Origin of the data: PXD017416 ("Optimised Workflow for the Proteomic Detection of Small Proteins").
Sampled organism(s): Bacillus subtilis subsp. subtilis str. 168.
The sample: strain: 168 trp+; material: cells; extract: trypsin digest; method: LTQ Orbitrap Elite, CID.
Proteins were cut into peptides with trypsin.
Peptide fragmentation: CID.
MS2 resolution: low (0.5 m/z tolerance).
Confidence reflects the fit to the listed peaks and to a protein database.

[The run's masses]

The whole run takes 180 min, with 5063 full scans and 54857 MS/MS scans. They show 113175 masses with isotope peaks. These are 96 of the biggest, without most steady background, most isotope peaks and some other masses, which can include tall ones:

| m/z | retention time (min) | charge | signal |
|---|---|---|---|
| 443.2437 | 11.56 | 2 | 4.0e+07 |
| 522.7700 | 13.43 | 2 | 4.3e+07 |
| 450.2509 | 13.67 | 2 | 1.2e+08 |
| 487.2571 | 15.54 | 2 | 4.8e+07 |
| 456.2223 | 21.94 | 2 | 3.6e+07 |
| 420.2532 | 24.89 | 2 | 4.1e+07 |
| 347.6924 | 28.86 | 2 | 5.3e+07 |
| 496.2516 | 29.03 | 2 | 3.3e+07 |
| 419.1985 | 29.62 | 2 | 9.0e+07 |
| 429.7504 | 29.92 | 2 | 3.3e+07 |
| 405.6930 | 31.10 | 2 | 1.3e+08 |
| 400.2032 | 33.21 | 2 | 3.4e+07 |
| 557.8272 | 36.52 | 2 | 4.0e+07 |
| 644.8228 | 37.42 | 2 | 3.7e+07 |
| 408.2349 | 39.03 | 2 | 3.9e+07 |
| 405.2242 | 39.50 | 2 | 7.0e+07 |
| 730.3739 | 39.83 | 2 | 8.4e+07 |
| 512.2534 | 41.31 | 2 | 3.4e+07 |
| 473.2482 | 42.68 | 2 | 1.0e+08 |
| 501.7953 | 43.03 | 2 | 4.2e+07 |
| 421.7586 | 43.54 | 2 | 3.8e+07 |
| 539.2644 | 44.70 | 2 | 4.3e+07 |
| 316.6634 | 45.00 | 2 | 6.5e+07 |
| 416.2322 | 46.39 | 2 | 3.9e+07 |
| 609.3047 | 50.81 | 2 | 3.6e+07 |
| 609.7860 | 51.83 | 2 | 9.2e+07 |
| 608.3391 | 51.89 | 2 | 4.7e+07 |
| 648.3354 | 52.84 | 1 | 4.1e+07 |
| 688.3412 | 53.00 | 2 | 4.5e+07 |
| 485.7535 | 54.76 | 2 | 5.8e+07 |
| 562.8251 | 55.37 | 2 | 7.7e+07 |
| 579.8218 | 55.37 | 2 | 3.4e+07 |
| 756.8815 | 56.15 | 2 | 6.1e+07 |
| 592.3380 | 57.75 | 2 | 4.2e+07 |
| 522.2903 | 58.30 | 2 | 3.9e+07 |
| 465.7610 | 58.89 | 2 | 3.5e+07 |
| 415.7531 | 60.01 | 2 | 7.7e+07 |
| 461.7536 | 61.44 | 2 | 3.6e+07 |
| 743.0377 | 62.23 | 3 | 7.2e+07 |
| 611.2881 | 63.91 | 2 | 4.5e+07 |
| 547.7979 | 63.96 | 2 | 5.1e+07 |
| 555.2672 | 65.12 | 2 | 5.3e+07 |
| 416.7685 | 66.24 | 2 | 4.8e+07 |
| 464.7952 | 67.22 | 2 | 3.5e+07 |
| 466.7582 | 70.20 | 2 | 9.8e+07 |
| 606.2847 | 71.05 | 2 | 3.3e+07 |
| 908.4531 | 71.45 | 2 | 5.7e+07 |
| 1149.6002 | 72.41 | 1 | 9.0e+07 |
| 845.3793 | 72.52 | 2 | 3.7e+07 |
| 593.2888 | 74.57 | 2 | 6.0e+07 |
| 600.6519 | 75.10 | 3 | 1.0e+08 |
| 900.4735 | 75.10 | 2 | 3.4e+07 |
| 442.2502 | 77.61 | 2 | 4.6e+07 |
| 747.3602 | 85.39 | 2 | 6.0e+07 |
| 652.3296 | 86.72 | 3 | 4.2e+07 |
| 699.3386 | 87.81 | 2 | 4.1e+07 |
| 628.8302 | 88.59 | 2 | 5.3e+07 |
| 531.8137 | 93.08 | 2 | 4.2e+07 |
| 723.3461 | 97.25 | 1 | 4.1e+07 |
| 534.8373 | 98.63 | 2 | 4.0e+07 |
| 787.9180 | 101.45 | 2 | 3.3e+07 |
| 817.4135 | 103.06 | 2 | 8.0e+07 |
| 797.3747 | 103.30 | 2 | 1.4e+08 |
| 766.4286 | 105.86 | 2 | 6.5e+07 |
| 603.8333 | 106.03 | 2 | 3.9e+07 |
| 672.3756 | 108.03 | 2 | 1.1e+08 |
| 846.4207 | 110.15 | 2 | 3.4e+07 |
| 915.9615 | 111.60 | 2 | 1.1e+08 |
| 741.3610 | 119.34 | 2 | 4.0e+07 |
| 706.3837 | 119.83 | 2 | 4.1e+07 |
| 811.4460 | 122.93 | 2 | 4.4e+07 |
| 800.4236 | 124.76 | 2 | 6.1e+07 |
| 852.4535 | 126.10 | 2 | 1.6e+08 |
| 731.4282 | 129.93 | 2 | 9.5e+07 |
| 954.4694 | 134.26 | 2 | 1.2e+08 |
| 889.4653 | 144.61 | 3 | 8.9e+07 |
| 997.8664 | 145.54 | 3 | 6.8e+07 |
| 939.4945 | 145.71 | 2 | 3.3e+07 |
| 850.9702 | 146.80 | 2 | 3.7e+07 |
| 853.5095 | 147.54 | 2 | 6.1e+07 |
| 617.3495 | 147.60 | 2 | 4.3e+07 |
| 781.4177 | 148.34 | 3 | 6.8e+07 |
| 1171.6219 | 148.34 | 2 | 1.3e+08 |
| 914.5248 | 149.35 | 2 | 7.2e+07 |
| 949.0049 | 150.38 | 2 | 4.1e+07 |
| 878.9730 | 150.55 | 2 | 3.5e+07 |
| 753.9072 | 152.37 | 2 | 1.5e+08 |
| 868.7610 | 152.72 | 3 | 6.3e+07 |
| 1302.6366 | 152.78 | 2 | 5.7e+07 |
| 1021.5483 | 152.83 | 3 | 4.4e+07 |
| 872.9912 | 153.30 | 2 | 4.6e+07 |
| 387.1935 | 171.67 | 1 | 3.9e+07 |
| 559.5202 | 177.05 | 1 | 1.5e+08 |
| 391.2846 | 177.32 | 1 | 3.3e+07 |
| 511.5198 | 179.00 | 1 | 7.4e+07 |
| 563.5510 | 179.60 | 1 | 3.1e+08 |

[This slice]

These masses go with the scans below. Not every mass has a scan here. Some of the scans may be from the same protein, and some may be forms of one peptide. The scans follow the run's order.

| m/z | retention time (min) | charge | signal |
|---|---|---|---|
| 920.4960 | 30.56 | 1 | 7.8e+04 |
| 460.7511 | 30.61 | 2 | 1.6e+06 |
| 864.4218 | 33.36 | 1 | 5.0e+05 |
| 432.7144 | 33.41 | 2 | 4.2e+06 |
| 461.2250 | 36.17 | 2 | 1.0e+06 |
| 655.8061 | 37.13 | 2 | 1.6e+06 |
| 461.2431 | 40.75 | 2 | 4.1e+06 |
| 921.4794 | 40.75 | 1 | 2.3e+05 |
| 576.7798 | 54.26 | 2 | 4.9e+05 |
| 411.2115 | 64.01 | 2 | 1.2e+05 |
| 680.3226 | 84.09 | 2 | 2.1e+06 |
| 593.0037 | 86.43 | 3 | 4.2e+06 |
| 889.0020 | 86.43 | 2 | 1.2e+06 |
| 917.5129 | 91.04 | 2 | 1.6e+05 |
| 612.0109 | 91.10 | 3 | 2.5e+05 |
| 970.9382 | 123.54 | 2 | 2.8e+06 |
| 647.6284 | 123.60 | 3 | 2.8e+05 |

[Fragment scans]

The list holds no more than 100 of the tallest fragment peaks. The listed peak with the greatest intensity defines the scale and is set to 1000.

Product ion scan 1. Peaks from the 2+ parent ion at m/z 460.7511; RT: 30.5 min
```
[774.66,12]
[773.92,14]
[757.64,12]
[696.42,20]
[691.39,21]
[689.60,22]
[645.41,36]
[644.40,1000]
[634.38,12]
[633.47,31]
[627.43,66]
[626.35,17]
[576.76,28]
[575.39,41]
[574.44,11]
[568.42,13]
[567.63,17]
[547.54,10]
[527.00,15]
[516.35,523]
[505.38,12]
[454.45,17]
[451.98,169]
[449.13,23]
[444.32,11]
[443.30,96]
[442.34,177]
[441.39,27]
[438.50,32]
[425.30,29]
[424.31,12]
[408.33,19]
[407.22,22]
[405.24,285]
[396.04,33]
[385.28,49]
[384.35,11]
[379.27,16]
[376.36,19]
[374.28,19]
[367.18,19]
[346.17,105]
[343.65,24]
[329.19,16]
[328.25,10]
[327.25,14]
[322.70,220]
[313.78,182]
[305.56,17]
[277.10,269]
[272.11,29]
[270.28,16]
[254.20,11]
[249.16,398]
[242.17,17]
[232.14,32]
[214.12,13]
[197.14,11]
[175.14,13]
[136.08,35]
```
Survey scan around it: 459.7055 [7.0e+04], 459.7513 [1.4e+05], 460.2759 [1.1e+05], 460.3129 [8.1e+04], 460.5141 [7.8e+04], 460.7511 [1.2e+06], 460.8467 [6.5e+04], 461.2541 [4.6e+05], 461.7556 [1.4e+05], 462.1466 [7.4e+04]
Interpretation: YIQGLNGR
Confidence: firm
Peak annotations: 232.14 = y2; 249.16 = a2; 277.10 = b2; 322.70 = y6^2; 346.17 = y3; 405.24 = b3; 442.34 = y4-NH3; 451.98 = prec-H2O^2; 516.35 = y5; 575.39 = b5; 627.43 = y6-NH3; 644.40 = y6; 645.41 = y6 M+1

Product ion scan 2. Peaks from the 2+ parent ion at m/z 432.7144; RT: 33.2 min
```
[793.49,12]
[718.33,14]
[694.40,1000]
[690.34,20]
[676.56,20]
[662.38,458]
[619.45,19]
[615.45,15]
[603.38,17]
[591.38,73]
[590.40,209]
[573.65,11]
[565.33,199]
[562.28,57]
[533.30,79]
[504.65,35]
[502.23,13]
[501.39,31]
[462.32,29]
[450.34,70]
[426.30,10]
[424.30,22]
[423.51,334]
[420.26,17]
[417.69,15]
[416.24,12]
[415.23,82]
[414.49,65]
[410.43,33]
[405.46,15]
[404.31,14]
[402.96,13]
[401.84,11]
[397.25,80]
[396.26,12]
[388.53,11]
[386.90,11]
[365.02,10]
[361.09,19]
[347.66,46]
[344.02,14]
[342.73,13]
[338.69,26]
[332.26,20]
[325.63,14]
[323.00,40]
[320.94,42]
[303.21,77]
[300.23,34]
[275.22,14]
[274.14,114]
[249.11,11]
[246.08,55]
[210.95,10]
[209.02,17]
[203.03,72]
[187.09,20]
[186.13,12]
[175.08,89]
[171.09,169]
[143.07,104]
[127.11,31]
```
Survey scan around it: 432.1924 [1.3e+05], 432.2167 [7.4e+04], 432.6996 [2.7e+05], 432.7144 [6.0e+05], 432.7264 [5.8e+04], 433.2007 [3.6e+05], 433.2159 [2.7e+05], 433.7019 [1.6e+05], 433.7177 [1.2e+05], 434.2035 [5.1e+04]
Interpretation: AVEDFGAR
Confidence: firm
Peak annotations: 143.07 = a2; 171.09 = b2; 175.08 = y1; 246.08 = y2; 274.14 = y5-H2O^2; 300.23 = b3; 303.21 = y3; 347.66 = y6^2; 415.23 = b4; 416.24 = b4 M+1; 423.51 = prec-H2O^2; 450.34 = y4; 562.28 = b5; 565.33 = y5; 662.38 = a7; 694.40 = y6

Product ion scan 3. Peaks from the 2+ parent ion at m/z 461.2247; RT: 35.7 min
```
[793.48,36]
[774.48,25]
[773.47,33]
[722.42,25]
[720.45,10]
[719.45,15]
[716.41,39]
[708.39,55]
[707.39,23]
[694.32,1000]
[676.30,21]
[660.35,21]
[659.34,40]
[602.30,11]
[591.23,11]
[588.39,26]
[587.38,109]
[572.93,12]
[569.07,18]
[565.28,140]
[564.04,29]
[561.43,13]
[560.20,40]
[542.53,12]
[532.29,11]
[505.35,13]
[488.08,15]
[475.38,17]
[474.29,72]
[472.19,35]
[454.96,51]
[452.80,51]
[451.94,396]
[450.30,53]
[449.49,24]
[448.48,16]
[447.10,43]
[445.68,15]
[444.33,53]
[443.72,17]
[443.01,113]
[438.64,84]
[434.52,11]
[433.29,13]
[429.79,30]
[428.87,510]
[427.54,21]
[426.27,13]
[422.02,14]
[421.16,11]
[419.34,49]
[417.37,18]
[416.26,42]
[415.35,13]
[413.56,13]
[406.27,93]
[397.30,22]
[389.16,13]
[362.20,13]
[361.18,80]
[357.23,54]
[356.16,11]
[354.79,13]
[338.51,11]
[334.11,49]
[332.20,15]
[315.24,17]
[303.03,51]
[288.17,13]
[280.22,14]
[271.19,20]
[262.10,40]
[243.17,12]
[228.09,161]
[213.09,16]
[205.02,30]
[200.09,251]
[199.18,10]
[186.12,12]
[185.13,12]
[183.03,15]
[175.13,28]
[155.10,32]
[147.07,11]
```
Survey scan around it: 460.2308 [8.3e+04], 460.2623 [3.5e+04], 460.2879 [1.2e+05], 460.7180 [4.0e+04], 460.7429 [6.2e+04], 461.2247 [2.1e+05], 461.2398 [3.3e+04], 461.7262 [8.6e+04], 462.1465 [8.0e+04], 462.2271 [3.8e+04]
Against scan 2, the neutral mass is about 57.02 Da heavier. Shared peaks include that scan's y1, y4, y5 and y6. Moved by the same mass: scan 2's b2 to 228.09, b3 to 357.23, b4 to 472.19.
Interpretation: [+57.0215]-AVEDFGAR
Confidence: good
Peak annotations: 175.13 = y1; 200.09 = a2; 228.09 = b2; 357.23 = b3; 397.30 = y7^2; 450.30 = y4; 451.94 = prec-H2O^2; 472.19 = b4; 565.28 = y5; 694.32 = y6; 793.48 = y7

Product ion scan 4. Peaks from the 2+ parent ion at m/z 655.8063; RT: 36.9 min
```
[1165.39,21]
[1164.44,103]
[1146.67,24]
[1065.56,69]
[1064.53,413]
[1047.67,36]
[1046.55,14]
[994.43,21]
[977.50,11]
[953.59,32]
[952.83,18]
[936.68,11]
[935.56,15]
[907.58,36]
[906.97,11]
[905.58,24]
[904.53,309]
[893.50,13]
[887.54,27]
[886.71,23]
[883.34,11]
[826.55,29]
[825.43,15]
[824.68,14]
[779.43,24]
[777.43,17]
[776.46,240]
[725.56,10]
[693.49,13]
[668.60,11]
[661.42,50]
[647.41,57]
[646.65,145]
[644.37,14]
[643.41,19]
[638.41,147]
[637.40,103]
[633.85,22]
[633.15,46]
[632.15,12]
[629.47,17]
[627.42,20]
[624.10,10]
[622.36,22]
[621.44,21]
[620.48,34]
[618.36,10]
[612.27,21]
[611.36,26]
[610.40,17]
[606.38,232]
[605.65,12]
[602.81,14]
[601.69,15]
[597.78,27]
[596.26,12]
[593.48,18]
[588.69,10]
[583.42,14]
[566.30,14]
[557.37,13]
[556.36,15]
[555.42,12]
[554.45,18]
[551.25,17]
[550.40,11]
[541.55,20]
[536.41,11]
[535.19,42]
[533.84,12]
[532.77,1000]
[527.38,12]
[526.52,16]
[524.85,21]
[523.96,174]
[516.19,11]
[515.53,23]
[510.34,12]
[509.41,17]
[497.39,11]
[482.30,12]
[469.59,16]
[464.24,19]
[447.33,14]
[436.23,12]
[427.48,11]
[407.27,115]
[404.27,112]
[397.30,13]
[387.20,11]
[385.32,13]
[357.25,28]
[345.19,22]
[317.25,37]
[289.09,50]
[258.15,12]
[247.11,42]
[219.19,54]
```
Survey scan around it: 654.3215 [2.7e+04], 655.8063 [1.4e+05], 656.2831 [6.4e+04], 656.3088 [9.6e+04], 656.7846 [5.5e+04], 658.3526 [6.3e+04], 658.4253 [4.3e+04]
Interpretation: VFC[+57.0215]QDEQSGLK
Confidence: firm
Peak annotations: 219.19 = a2; 247.11 = b2; 317.25 = y3; 404.27 = y4; 407.27 = b3; 523.96 = y9-H2O^2; 532.77 = y9^2; 535.19 = b4; 606.38 = y10^2; 622.36 = a5; 646.65 = prec-H2O^2; 661.42 = y6; 776.46 = y7; 777.43 = y7 M+1; 779.43 = b6; 887.54 = y8-NH3; 904.53 = y8; 905.58 = y8 M+1; 994.43 = b8; 1064.53 = y9; 1065.56 = y9 M+1; 1146.67 = b10-H2O; 1164.44 = b10; 1165.39 = b10 M+1

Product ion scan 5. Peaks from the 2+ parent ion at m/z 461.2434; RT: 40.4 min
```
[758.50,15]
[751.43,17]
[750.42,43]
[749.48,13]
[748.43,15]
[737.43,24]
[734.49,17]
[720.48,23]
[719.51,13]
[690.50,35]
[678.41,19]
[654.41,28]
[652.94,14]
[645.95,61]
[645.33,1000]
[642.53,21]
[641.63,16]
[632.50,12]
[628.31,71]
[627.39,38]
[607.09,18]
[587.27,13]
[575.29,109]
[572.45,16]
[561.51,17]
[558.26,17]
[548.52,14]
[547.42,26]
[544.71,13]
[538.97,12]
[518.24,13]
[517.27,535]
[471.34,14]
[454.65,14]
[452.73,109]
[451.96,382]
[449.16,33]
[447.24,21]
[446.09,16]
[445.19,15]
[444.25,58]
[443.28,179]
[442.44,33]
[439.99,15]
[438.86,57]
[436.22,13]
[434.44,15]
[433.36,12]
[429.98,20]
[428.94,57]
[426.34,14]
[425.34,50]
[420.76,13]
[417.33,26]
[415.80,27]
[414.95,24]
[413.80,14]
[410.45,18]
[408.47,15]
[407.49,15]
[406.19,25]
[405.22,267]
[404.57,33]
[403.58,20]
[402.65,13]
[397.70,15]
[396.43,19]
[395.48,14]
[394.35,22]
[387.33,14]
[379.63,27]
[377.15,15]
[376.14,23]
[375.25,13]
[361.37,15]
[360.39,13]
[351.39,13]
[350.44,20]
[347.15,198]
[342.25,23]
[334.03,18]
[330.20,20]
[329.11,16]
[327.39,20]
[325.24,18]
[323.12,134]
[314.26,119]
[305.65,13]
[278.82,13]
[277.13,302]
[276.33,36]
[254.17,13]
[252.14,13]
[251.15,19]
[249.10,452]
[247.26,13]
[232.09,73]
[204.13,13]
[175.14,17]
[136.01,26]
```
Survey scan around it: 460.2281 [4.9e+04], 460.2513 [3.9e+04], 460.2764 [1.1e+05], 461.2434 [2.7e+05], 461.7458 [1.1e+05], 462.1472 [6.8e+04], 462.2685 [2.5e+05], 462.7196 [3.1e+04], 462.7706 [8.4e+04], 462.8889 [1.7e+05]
Compared with scan 1, this peptide measures about 0.98 Da heavier. Recurring here: scan 1's b2, b3, b5, y2 and y6^2.
Interpretation: YIQGLN[+0.9840]GR
Confidence: firm
Peak annotations: 232.09 = y2; 249.10 = a2; 277.13 = b2; 323.12 = y6^2; 347.15 = y3; 405.22 = b3; 406.19 = b3 M+1; 443.28 = y4-NH3; 451.96 = prec-H2O^2; 517.27 = y5; 518.24 = y5 M+1; 575.29 = b5; 628.31 = y6-NH3; 645.33 = y6

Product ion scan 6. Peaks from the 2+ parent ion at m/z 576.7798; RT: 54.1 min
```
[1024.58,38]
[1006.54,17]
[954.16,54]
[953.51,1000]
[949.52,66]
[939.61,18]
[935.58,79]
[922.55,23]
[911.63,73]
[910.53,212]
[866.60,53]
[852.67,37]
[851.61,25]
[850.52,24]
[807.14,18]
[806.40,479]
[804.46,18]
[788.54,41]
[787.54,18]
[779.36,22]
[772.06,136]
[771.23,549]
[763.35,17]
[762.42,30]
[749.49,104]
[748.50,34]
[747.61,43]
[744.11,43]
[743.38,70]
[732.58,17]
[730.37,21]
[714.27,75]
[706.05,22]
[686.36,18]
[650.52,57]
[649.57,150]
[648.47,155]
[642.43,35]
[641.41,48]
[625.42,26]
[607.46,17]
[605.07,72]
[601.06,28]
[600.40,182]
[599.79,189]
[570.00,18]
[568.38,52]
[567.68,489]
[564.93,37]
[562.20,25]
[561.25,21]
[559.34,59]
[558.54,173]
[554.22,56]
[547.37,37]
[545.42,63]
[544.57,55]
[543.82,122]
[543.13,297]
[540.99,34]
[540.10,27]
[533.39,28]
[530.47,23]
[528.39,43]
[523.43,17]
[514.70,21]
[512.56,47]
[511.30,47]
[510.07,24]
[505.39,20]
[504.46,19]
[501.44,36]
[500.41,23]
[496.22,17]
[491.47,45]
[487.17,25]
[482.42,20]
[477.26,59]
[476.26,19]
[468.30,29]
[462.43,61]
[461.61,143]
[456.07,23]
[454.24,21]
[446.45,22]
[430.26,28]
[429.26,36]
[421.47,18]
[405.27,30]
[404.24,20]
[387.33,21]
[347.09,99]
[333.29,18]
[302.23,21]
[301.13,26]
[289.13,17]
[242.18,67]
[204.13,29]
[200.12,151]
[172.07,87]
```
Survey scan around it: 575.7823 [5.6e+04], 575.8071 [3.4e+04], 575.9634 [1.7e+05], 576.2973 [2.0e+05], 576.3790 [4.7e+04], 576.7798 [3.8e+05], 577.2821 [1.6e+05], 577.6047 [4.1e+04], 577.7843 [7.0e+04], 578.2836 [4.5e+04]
Interpretation: [+57.0215]-AAFGTDSLEGK
Confidence: fair
Peak annotations: 172.07 = a2; 200.12 = b2; 204.13 = y2; 347.09 = b3; 404.24 = b4; 429.26 = y4-NH3; 446.45 = y4; 533.39 = y5; 567.68 = prec-H2O^2; 648.47 = y6; 749.49 = y7; 806.40 = y8; 935.58 = y9-H2O; 949.52 = b9; 953.51 = y9; 1024.58 = y10

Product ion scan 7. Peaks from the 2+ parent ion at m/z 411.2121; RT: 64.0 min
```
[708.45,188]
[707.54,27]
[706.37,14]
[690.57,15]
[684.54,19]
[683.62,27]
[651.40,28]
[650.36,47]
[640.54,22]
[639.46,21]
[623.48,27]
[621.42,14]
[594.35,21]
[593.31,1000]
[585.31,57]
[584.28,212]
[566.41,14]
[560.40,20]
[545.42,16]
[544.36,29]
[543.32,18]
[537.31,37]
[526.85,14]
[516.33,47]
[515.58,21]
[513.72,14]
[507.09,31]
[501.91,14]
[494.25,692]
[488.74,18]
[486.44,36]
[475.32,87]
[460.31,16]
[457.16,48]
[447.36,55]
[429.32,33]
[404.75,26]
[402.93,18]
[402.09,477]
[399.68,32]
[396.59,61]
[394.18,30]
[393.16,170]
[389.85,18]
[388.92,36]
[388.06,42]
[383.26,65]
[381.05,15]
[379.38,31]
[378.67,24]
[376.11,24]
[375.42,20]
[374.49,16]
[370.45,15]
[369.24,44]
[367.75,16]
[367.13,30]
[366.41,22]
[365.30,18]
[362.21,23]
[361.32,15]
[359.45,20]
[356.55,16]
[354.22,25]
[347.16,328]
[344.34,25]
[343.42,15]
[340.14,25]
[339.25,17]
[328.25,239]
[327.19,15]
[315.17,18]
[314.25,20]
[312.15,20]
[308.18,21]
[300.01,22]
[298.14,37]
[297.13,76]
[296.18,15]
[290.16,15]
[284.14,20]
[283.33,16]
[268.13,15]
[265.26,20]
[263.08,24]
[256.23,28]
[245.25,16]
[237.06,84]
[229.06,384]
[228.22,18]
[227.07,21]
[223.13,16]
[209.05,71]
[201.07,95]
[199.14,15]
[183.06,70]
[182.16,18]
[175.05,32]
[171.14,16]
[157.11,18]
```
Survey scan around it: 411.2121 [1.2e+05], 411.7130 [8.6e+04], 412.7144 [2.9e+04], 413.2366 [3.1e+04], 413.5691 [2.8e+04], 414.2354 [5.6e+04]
Interpretation: IDVFGDR
Confidence: firm
Peak annotations: 175.05 = y1; 201.07 = a2; 229.06 = b2; 328.25 = b3; 347.16 = y3; 402.09 = prec-H2O^2; 457.16 = b4-H2O; 475.32 = b4; 494.25 = y4; 593.31 = y5; 594.35 = y5 M+1; 708.45 = y6

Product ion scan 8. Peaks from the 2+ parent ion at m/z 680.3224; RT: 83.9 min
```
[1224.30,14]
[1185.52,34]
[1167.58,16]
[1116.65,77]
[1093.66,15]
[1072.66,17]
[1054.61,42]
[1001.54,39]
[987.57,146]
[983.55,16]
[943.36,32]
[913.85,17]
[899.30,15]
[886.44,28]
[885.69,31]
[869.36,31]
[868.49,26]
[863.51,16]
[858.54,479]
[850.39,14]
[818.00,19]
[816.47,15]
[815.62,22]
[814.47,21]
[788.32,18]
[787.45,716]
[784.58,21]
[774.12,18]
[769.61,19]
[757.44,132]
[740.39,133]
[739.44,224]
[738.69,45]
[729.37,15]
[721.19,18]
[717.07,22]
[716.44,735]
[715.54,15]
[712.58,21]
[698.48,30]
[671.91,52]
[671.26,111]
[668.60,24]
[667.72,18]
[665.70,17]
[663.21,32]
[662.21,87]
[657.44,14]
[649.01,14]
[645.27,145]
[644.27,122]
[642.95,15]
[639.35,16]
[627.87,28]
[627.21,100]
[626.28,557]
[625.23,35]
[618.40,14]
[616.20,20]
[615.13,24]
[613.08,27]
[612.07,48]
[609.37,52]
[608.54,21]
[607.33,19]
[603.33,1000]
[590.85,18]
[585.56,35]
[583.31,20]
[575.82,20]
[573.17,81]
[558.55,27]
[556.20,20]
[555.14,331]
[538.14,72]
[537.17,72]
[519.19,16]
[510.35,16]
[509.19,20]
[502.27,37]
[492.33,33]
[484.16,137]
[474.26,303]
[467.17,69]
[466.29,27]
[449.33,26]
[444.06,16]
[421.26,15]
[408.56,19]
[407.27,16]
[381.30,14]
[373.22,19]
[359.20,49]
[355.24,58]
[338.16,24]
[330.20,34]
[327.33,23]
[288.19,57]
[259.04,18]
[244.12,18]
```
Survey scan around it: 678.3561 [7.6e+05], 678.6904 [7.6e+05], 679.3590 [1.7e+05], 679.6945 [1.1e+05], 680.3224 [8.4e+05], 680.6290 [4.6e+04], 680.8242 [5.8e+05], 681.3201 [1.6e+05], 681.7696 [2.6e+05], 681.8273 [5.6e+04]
Interpretation: ENEEAAIEDALR
Confidence: firm
Peak annotations: 288.19 = y2; 355.24 = b3-H2O; 359.20 = y3; 474.26 = y4; 484.16 = b4-H2O; 502.27 = b4; 555.14 = b5-H2O; 573.17 = b5; 603.33 = y5; 626.28 = b6-H2O; 644.27 = b6; 671.26 = prec-H2O^2; 698.48 = y6-H2O; 716.44 = y6; 739.44 = b7-H2O; 740.39 = b7-H2O M+1; 757.44 = b7; 787.45 = y7; 788.32 = y7 M+1; 858.54 = y8; 868.49 = b8-H2O; 869.36 = b8-NH3; 886.44 = b8; 987.57 = y9; 1001.54 = b9; 1116.65 = y10; 1185.52 = b11

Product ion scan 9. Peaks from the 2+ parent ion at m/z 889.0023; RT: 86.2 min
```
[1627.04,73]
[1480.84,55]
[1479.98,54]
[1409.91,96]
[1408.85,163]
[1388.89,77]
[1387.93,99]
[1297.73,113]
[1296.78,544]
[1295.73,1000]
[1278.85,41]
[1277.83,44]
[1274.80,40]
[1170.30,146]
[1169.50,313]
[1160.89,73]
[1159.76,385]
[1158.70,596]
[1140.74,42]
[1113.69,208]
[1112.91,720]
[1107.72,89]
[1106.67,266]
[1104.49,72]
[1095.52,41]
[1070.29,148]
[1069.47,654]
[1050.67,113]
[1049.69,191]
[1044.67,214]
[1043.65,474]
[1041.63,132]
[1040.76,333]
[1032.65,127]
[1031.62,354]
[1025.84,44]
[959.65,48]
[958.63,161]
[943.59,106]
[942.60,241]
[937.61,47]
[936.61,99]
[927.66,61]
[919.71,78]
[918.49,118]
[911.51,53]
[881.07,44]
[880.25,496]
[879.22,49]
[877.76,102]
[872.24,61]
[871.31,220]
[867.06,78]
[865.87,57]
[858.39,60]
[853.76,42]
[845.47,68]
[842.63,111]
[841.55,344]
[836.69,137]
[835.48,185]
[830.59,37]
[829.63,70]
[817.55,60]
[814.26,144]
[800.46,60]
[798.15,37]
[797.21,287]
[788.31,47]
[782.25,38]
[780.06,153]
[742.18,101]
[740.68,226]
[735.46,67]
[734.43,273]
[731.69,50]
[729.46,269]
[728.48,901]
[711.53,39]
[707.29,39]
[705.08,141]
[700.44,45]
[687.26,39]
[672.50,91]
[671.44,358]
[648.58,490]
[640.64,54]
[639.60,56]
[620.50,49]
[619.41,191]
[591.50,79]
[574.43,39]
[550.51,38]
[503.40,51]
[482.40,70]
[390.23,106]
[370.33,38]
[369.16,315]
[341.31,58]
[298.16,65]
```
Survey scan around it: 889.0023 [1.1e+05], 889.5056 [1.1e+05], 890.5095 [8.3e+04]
Interpretation: AIIAIHDTTLGPALGGTR
Confidence: firm
Peak annotations: 298.16 = b3; 341.31 = a4; 369.16 = b4; 370.33 = b4 M+1; 390.23 = y4; 482.40 = b5; 503.40 = y5; 574.43 = y6; 591.50 = a6; 619.41 = b6; 620.50 = b6 M+1; 648.58 = y13^2; 671.44 = y7; 672.50 = y7 M+1; 705.08 = y14^2; 711.53 = y8-NH3; 728.48 = y8; 729.46 = y8 M+1; 734.43 = b7; 735.46 = b7 M+1; 740.68 = y15^2; 797.21 = y16^2; 817.55 = b8-H2O; 835.48 = b8; 841.55 = y9; 842.63 = y9 M+1; 880.25 = prec-H2O^2; 918.49 = b9-H2O; 936.61 = b9; 937.61 = b9 M+1; 942.60 = y10; 943.59 = y10 M+1; 1031.62 = b10-H2O; 1032.65 = b10-H2O M+1; 1043.65 = y11; 1044.67 = y11 M+1; 1049.69 = b10; 1050.67 = b10 M+1; 1106.67 = b11; 1107.72 = b11 M+1; 1140.74 = y12-H2O; 1158.70 = y12; 1159.76 = y12 M+1; 1274.80 = b13; 1277.83 = y13-H2O; 1278.85 = y13-H2O M+1; 1295.73 = y13; 1296.78 = y13 M+1; 1387.93 = b14; 1388.89 = b14 M+1; 1408.85 = y14; 1409.91 = y14 M+1; 1479.98 = y15; 1480.84 = y15 M+1

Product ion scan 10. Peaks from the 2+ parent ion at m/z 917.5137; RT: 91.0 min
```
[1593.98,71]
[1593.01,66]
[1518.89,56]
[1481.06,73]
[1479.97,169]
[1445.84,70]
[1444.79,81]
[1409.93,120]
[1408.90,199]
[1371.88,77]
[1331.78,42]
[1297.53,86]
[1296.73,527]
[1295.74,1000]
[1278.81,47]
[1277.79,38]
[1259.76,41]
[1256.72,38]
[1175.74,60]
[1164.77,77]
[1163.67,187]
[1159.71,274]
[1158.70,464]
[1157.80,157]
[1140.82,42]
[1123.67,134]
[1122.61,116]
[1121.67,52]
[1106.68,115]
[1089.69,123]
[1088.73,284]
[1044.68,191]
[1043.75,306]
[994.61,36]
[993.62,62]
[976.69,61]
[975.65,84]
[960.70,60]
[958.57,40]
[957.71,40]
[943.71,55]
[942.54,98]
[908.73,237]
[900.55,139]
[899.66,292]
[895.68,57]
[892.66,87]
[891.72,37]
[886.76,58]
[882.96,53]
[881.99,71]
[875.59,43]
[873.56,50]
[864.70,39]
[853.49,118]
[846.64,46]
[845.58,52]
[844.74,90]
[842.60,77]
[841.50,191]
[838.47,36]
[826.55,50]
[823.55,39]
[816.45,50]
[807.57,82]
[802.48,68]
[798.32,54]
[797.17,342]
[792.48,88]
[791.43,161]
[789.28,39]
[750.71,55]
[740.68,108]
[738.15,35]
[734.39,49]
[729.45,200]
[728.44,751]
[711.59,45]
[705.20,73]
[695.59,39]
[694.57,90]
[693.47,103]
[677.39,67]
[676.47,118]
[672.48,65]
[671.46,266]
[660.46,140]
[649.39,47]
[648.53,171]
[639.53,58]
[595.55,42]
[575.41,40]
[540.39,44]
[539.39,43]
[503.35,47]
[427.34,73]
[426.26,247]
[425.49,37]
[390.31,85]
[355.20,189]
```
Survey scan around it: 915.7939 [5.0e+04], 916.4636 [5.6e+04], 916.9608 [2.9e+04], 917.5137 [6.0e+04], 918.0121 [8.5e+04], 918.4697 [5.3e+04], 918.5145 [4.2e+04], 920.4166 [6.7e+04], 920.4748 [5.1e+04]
Against scan 9, this peptide measures about 57.02 Da heavier. Shared peaks include that scan's y10, y11, y12, y13, y14, y15, y15^2 and y16^2. Moved by the same mass: scan 9's b3 to 355.20, b4 to 426.26, b5 to 539.39, b6 to 676.47, b7 to 791.43.
Interpretation: [+57.0215]-AIIAIHDTTLGPALGGTR
Confidence: fair
Peak annotations: 355.20 = b3; 390.31 = y4; 426.26 = b4; 427.34 = b4 M+1; 503.35 = y5; 539.39 = b5; 648.53 = y13^2 or a6; 671.46 = y7; 672.48 = y7 M+1; 676.47 = b6; 677.39 = b6 M+1; 728.44 = y8; 729.45 = y8 M+1; 740.68 = y15^2; 791.43 = b7; 792.48 = b7 M+1; 797.17 = y16^2; 823.55 = y9-H2O; 841.50 = y9; 842.60 = y9 M+1; 844.74 = y17-H2O^2; 853.49 = y17^2; 892.66 = b8; 908.73 = prec-H2O^2; 942.54 = y10; 943.71 = y10 M+1; 975.65 = b9-H2O; 976.69 = b9-H2O M+1; 993.62 = b9; 994.61 = b9 M+1; 1043.75 = y11; 1044.68 = y11 M+1; 1088.73 = b10-H2O; 1089.69 = b10-H2O M+1; 1106.68 = b10; 1158.70 = y12; 1159.71 = y12 M+1; 1163.67 = b11; 1164.77 = b11 M+1; 1277.79 = y13-H2O; 1295.74 = y13; 1296.73 = y13 M+1; 1331.78 = b13; 1408.90 = y14; 1409.93 = y14 M+1; 1444.79 = b14; 1445.84 = b14 M+1; 1479.97 = y15; 1481.06 = y15 M+1; 1593.01 = y16; 1593.98 = y16 M+1

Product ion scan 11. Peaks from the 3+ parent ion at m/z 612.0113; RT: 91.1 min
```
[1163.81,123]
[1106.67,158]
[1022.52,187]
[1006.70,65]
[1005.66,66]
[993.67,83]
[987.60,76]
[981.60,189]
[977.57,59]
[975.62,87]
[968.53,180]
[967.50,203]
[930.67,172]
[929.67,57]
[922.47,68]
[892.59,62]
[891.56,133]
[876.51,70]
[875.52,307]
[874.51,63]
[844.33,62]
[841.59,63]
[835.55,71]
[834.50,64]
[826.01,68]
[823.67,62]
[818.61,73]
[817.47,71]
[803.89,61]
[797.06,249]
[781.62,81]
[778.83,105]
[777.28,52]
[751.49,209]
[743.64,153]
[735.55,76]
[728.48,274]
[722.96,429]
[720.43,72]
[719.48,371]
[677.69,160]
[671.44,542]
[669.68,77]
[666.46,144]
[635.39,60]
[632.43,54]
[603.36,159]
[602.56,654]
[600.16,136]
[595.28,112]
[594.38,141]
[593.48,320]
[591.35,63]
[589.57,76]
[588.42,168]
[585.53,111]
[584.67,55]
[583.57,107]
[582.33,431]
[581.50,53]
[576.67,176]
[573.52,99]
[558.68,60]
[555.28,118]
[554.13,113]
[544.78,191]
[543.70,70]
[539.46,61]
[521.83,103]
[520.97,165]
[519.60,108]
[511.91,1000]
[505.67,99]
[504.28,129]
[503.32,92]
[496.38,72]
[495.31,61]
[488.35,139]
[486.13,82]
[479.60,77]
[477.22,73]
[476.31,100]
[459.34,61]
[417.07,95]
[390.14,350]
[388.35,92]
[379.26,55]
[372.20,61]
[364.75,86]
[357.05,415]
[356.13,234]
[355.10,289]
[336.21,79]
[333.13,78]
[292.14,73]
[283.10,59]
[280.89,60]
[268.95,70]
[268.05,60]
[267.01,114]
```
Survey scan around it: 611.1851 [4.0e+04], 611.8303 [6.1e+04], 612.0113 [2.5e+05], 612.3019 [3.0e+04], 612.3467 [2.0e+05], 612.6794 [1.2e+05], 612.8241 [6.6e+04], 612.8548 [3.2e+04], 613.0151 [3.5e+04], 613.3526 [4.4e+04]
Compared with scan 9, this peptide measures about 57.02 Da heavier. The peaks in common include scan 9's y4, y5, y7, y8, y9 and y16^2. Shifted by that mass: that scan's b3 to 355.10, b5 to 539.46, b9 to 993.67, b10 to 1106.67, b11 to 1163.81.
Interpretation: [+57.0215]-AIIAIHDTTLGPALGGTR
Confidence: fair
Peak annotations: 333.13 = y3; 355.10 = b3; 364.75 = y8^2; 372.20 = y4-H2O; 390.14 = y4; 503.32 = y5; 539.46 = b5; 544.78 = b10-H2O^2; 554.13 = b10^2; 573.52 = b11-H2O^2; 582.33 = b11^2; 666.46 = b13^2; 671.44 = y7; 722.96 = b14^2; 728.48 = y8; 751.49 = b15^2; 797.06 = y16^2; 841.59 = y9; 874.51 = b8-H2O; 993.67 = b9; 1106.67 = b10; 1163.81 = b11

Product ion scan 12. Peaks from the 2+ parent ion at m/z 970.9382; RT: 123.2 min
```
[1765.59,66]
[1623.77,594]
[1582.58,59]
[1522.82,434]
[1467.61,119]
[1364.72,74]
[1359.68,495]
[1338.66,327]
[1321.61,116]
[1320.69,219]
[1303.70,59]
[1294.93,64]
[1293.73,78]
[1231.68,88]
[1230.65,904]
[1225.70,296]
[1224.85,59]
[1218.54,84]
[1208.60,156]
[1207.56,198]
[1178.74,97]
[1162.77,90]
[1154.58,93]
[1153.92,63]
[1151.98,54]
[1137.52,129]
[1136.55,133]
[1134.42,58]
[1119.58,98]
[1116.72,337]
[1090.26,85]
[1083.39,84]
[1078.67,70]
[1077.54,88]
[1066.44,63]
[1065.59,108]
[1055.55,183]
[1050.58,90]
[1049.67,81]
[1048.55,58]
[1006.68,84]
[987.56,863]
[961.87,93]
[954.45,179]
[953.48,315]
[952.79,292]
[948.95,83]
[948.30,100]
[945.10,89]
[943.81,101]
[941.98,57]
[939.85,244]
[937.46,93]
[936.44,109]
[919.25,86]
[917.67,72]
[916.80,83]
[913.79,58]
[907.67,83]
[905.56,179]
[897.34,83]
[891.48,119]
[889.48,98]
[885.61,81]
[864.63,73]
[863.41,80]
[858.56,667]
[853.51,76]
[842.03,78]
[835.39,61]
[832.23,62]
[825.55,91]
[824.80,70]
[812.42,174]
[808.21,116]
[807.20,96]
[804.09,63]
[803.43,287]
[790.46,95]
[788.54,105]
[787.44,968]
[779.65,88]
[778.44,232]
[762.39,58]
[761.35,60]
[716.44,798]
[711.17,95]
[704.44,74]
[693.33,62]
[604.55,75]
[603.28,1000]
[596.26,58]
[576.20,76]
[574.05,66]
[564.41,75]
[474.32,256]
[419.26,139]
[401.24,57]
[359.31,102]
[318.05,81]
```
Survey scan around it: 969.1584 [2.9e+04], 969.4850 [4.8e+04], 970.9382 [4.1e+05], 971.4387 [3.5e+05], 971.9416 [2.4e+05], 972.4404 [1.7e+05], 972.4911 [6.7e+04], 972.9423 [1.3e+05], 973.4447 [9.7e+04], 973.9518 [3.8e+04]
Relative to scan 8, this peptide measures about 581.23 Da heavier. Shared peaks include that scan's y3, y4, y5, y6, y7, y8, y9 and y10. Shifted by that mass: scan 8's b4 to 1083.39 (b8 here), b5 to 1154.58 (b9 here), b7 to 1338.66 (b11 here), b8 to 1467.61 (b12 here), b9 to 1582.58 (b13 here).
Interpretation: MWTYENEEAAIEDALR
Confidence: firm
Peak annotations: 318.05 = b2; 359.31 = y3; 401.24 = b3-H2O; 419.26 = b3; 474.32 = y4; 564.41 = b4-H2O; 603.28 = y5; 693.33 = b5-H2O; 716.44 = y6; 787.44 = y7; 788.54 = y7 M+1; 812.42 = y14^2; 858.56 = y8; 905.56 = y15^2; 936.44 = b7-H2O; 954.45 = b7; 961.87 = prec-H2O^2; 987.56 = y9; 1083.39 = b8; 1116.72 = y10; 1136.55 = b9-H2O; 1154.58 = b9; 1207.56 = b10-H2O; 1208.60 = b10-H2O M+1; 1230.65 = y11; 1231.68 = y11 M+1; 1320.69 = b11-H2O; 1338.66 = b11; 1359.68 = y12; 1467.61 = b12; 1522.82 = y13; 1582.58 = b13; 1623.77 = y14

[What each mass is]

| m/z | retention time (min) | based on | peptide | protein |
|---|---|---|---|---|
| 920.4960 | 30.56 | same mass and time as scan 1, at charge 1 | YIQGLNGR | yqiT |
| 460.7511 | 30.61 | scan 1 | YIQGLNGR | yqiT |
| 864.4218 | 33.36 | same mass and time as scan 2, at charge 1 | AVEDFGAR | yqiT |
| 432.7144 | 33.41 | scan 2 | AVEDFGAR | yqiT |
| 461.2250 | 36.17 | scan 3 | [+57.0215]-AVEDFGAR | yqiT |
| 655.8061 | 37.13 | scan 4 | VFC[+57.0215]QDEQSGLK | yqiT |
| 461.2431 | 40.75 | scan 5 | YIQGLN[+0.9840]GR | yqiT |
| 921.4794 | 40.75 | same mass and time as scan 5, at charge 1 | YIQGLN[+0.9840]GR | yqiT |
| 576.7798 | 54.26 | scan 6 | [+57.0215]-AAFGTDSLEGK (uncertain) | yqiT, if the peptide is right |
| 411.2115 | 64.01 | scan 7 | IDVFGDR | ytlP |
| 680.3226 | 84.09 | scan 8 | ENEEAAIEDALR | yqiT |
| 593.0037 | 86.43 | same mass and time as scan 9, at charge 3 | AIIAIHDTTLGPALGGTR | yqiT |
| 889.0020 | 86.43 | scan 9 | AIIAIHDTTLGPALGGTR | yqiT |
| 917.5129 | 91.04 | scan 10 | [+57.0215]-AIIAIHDTTLGPALGGTR (uncertain) | yqiT, if the peptide is right |
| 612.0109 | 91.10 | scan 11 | [+57.0215]-AIIAIHDTTLGPALGGTR (uncertain) | yqiT, if the peptide is right |
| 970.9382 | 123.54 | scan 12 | MWTYENEEAAIEDALR | yqiT |
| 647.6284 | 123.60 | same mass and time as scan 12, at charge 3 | MWTYENEEAAIEDALR | yqiT |

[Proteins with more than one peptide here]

- Scans 1, 2, 3, 4, 5, 8, 9 and 12: 6 peptides of Leucine dehydrogenase (yqiT, P54531). These scans cover residues 16-60, 102-109 and 212-219 of its 364 residues. Scans 6, 10 and 11 may belong here too.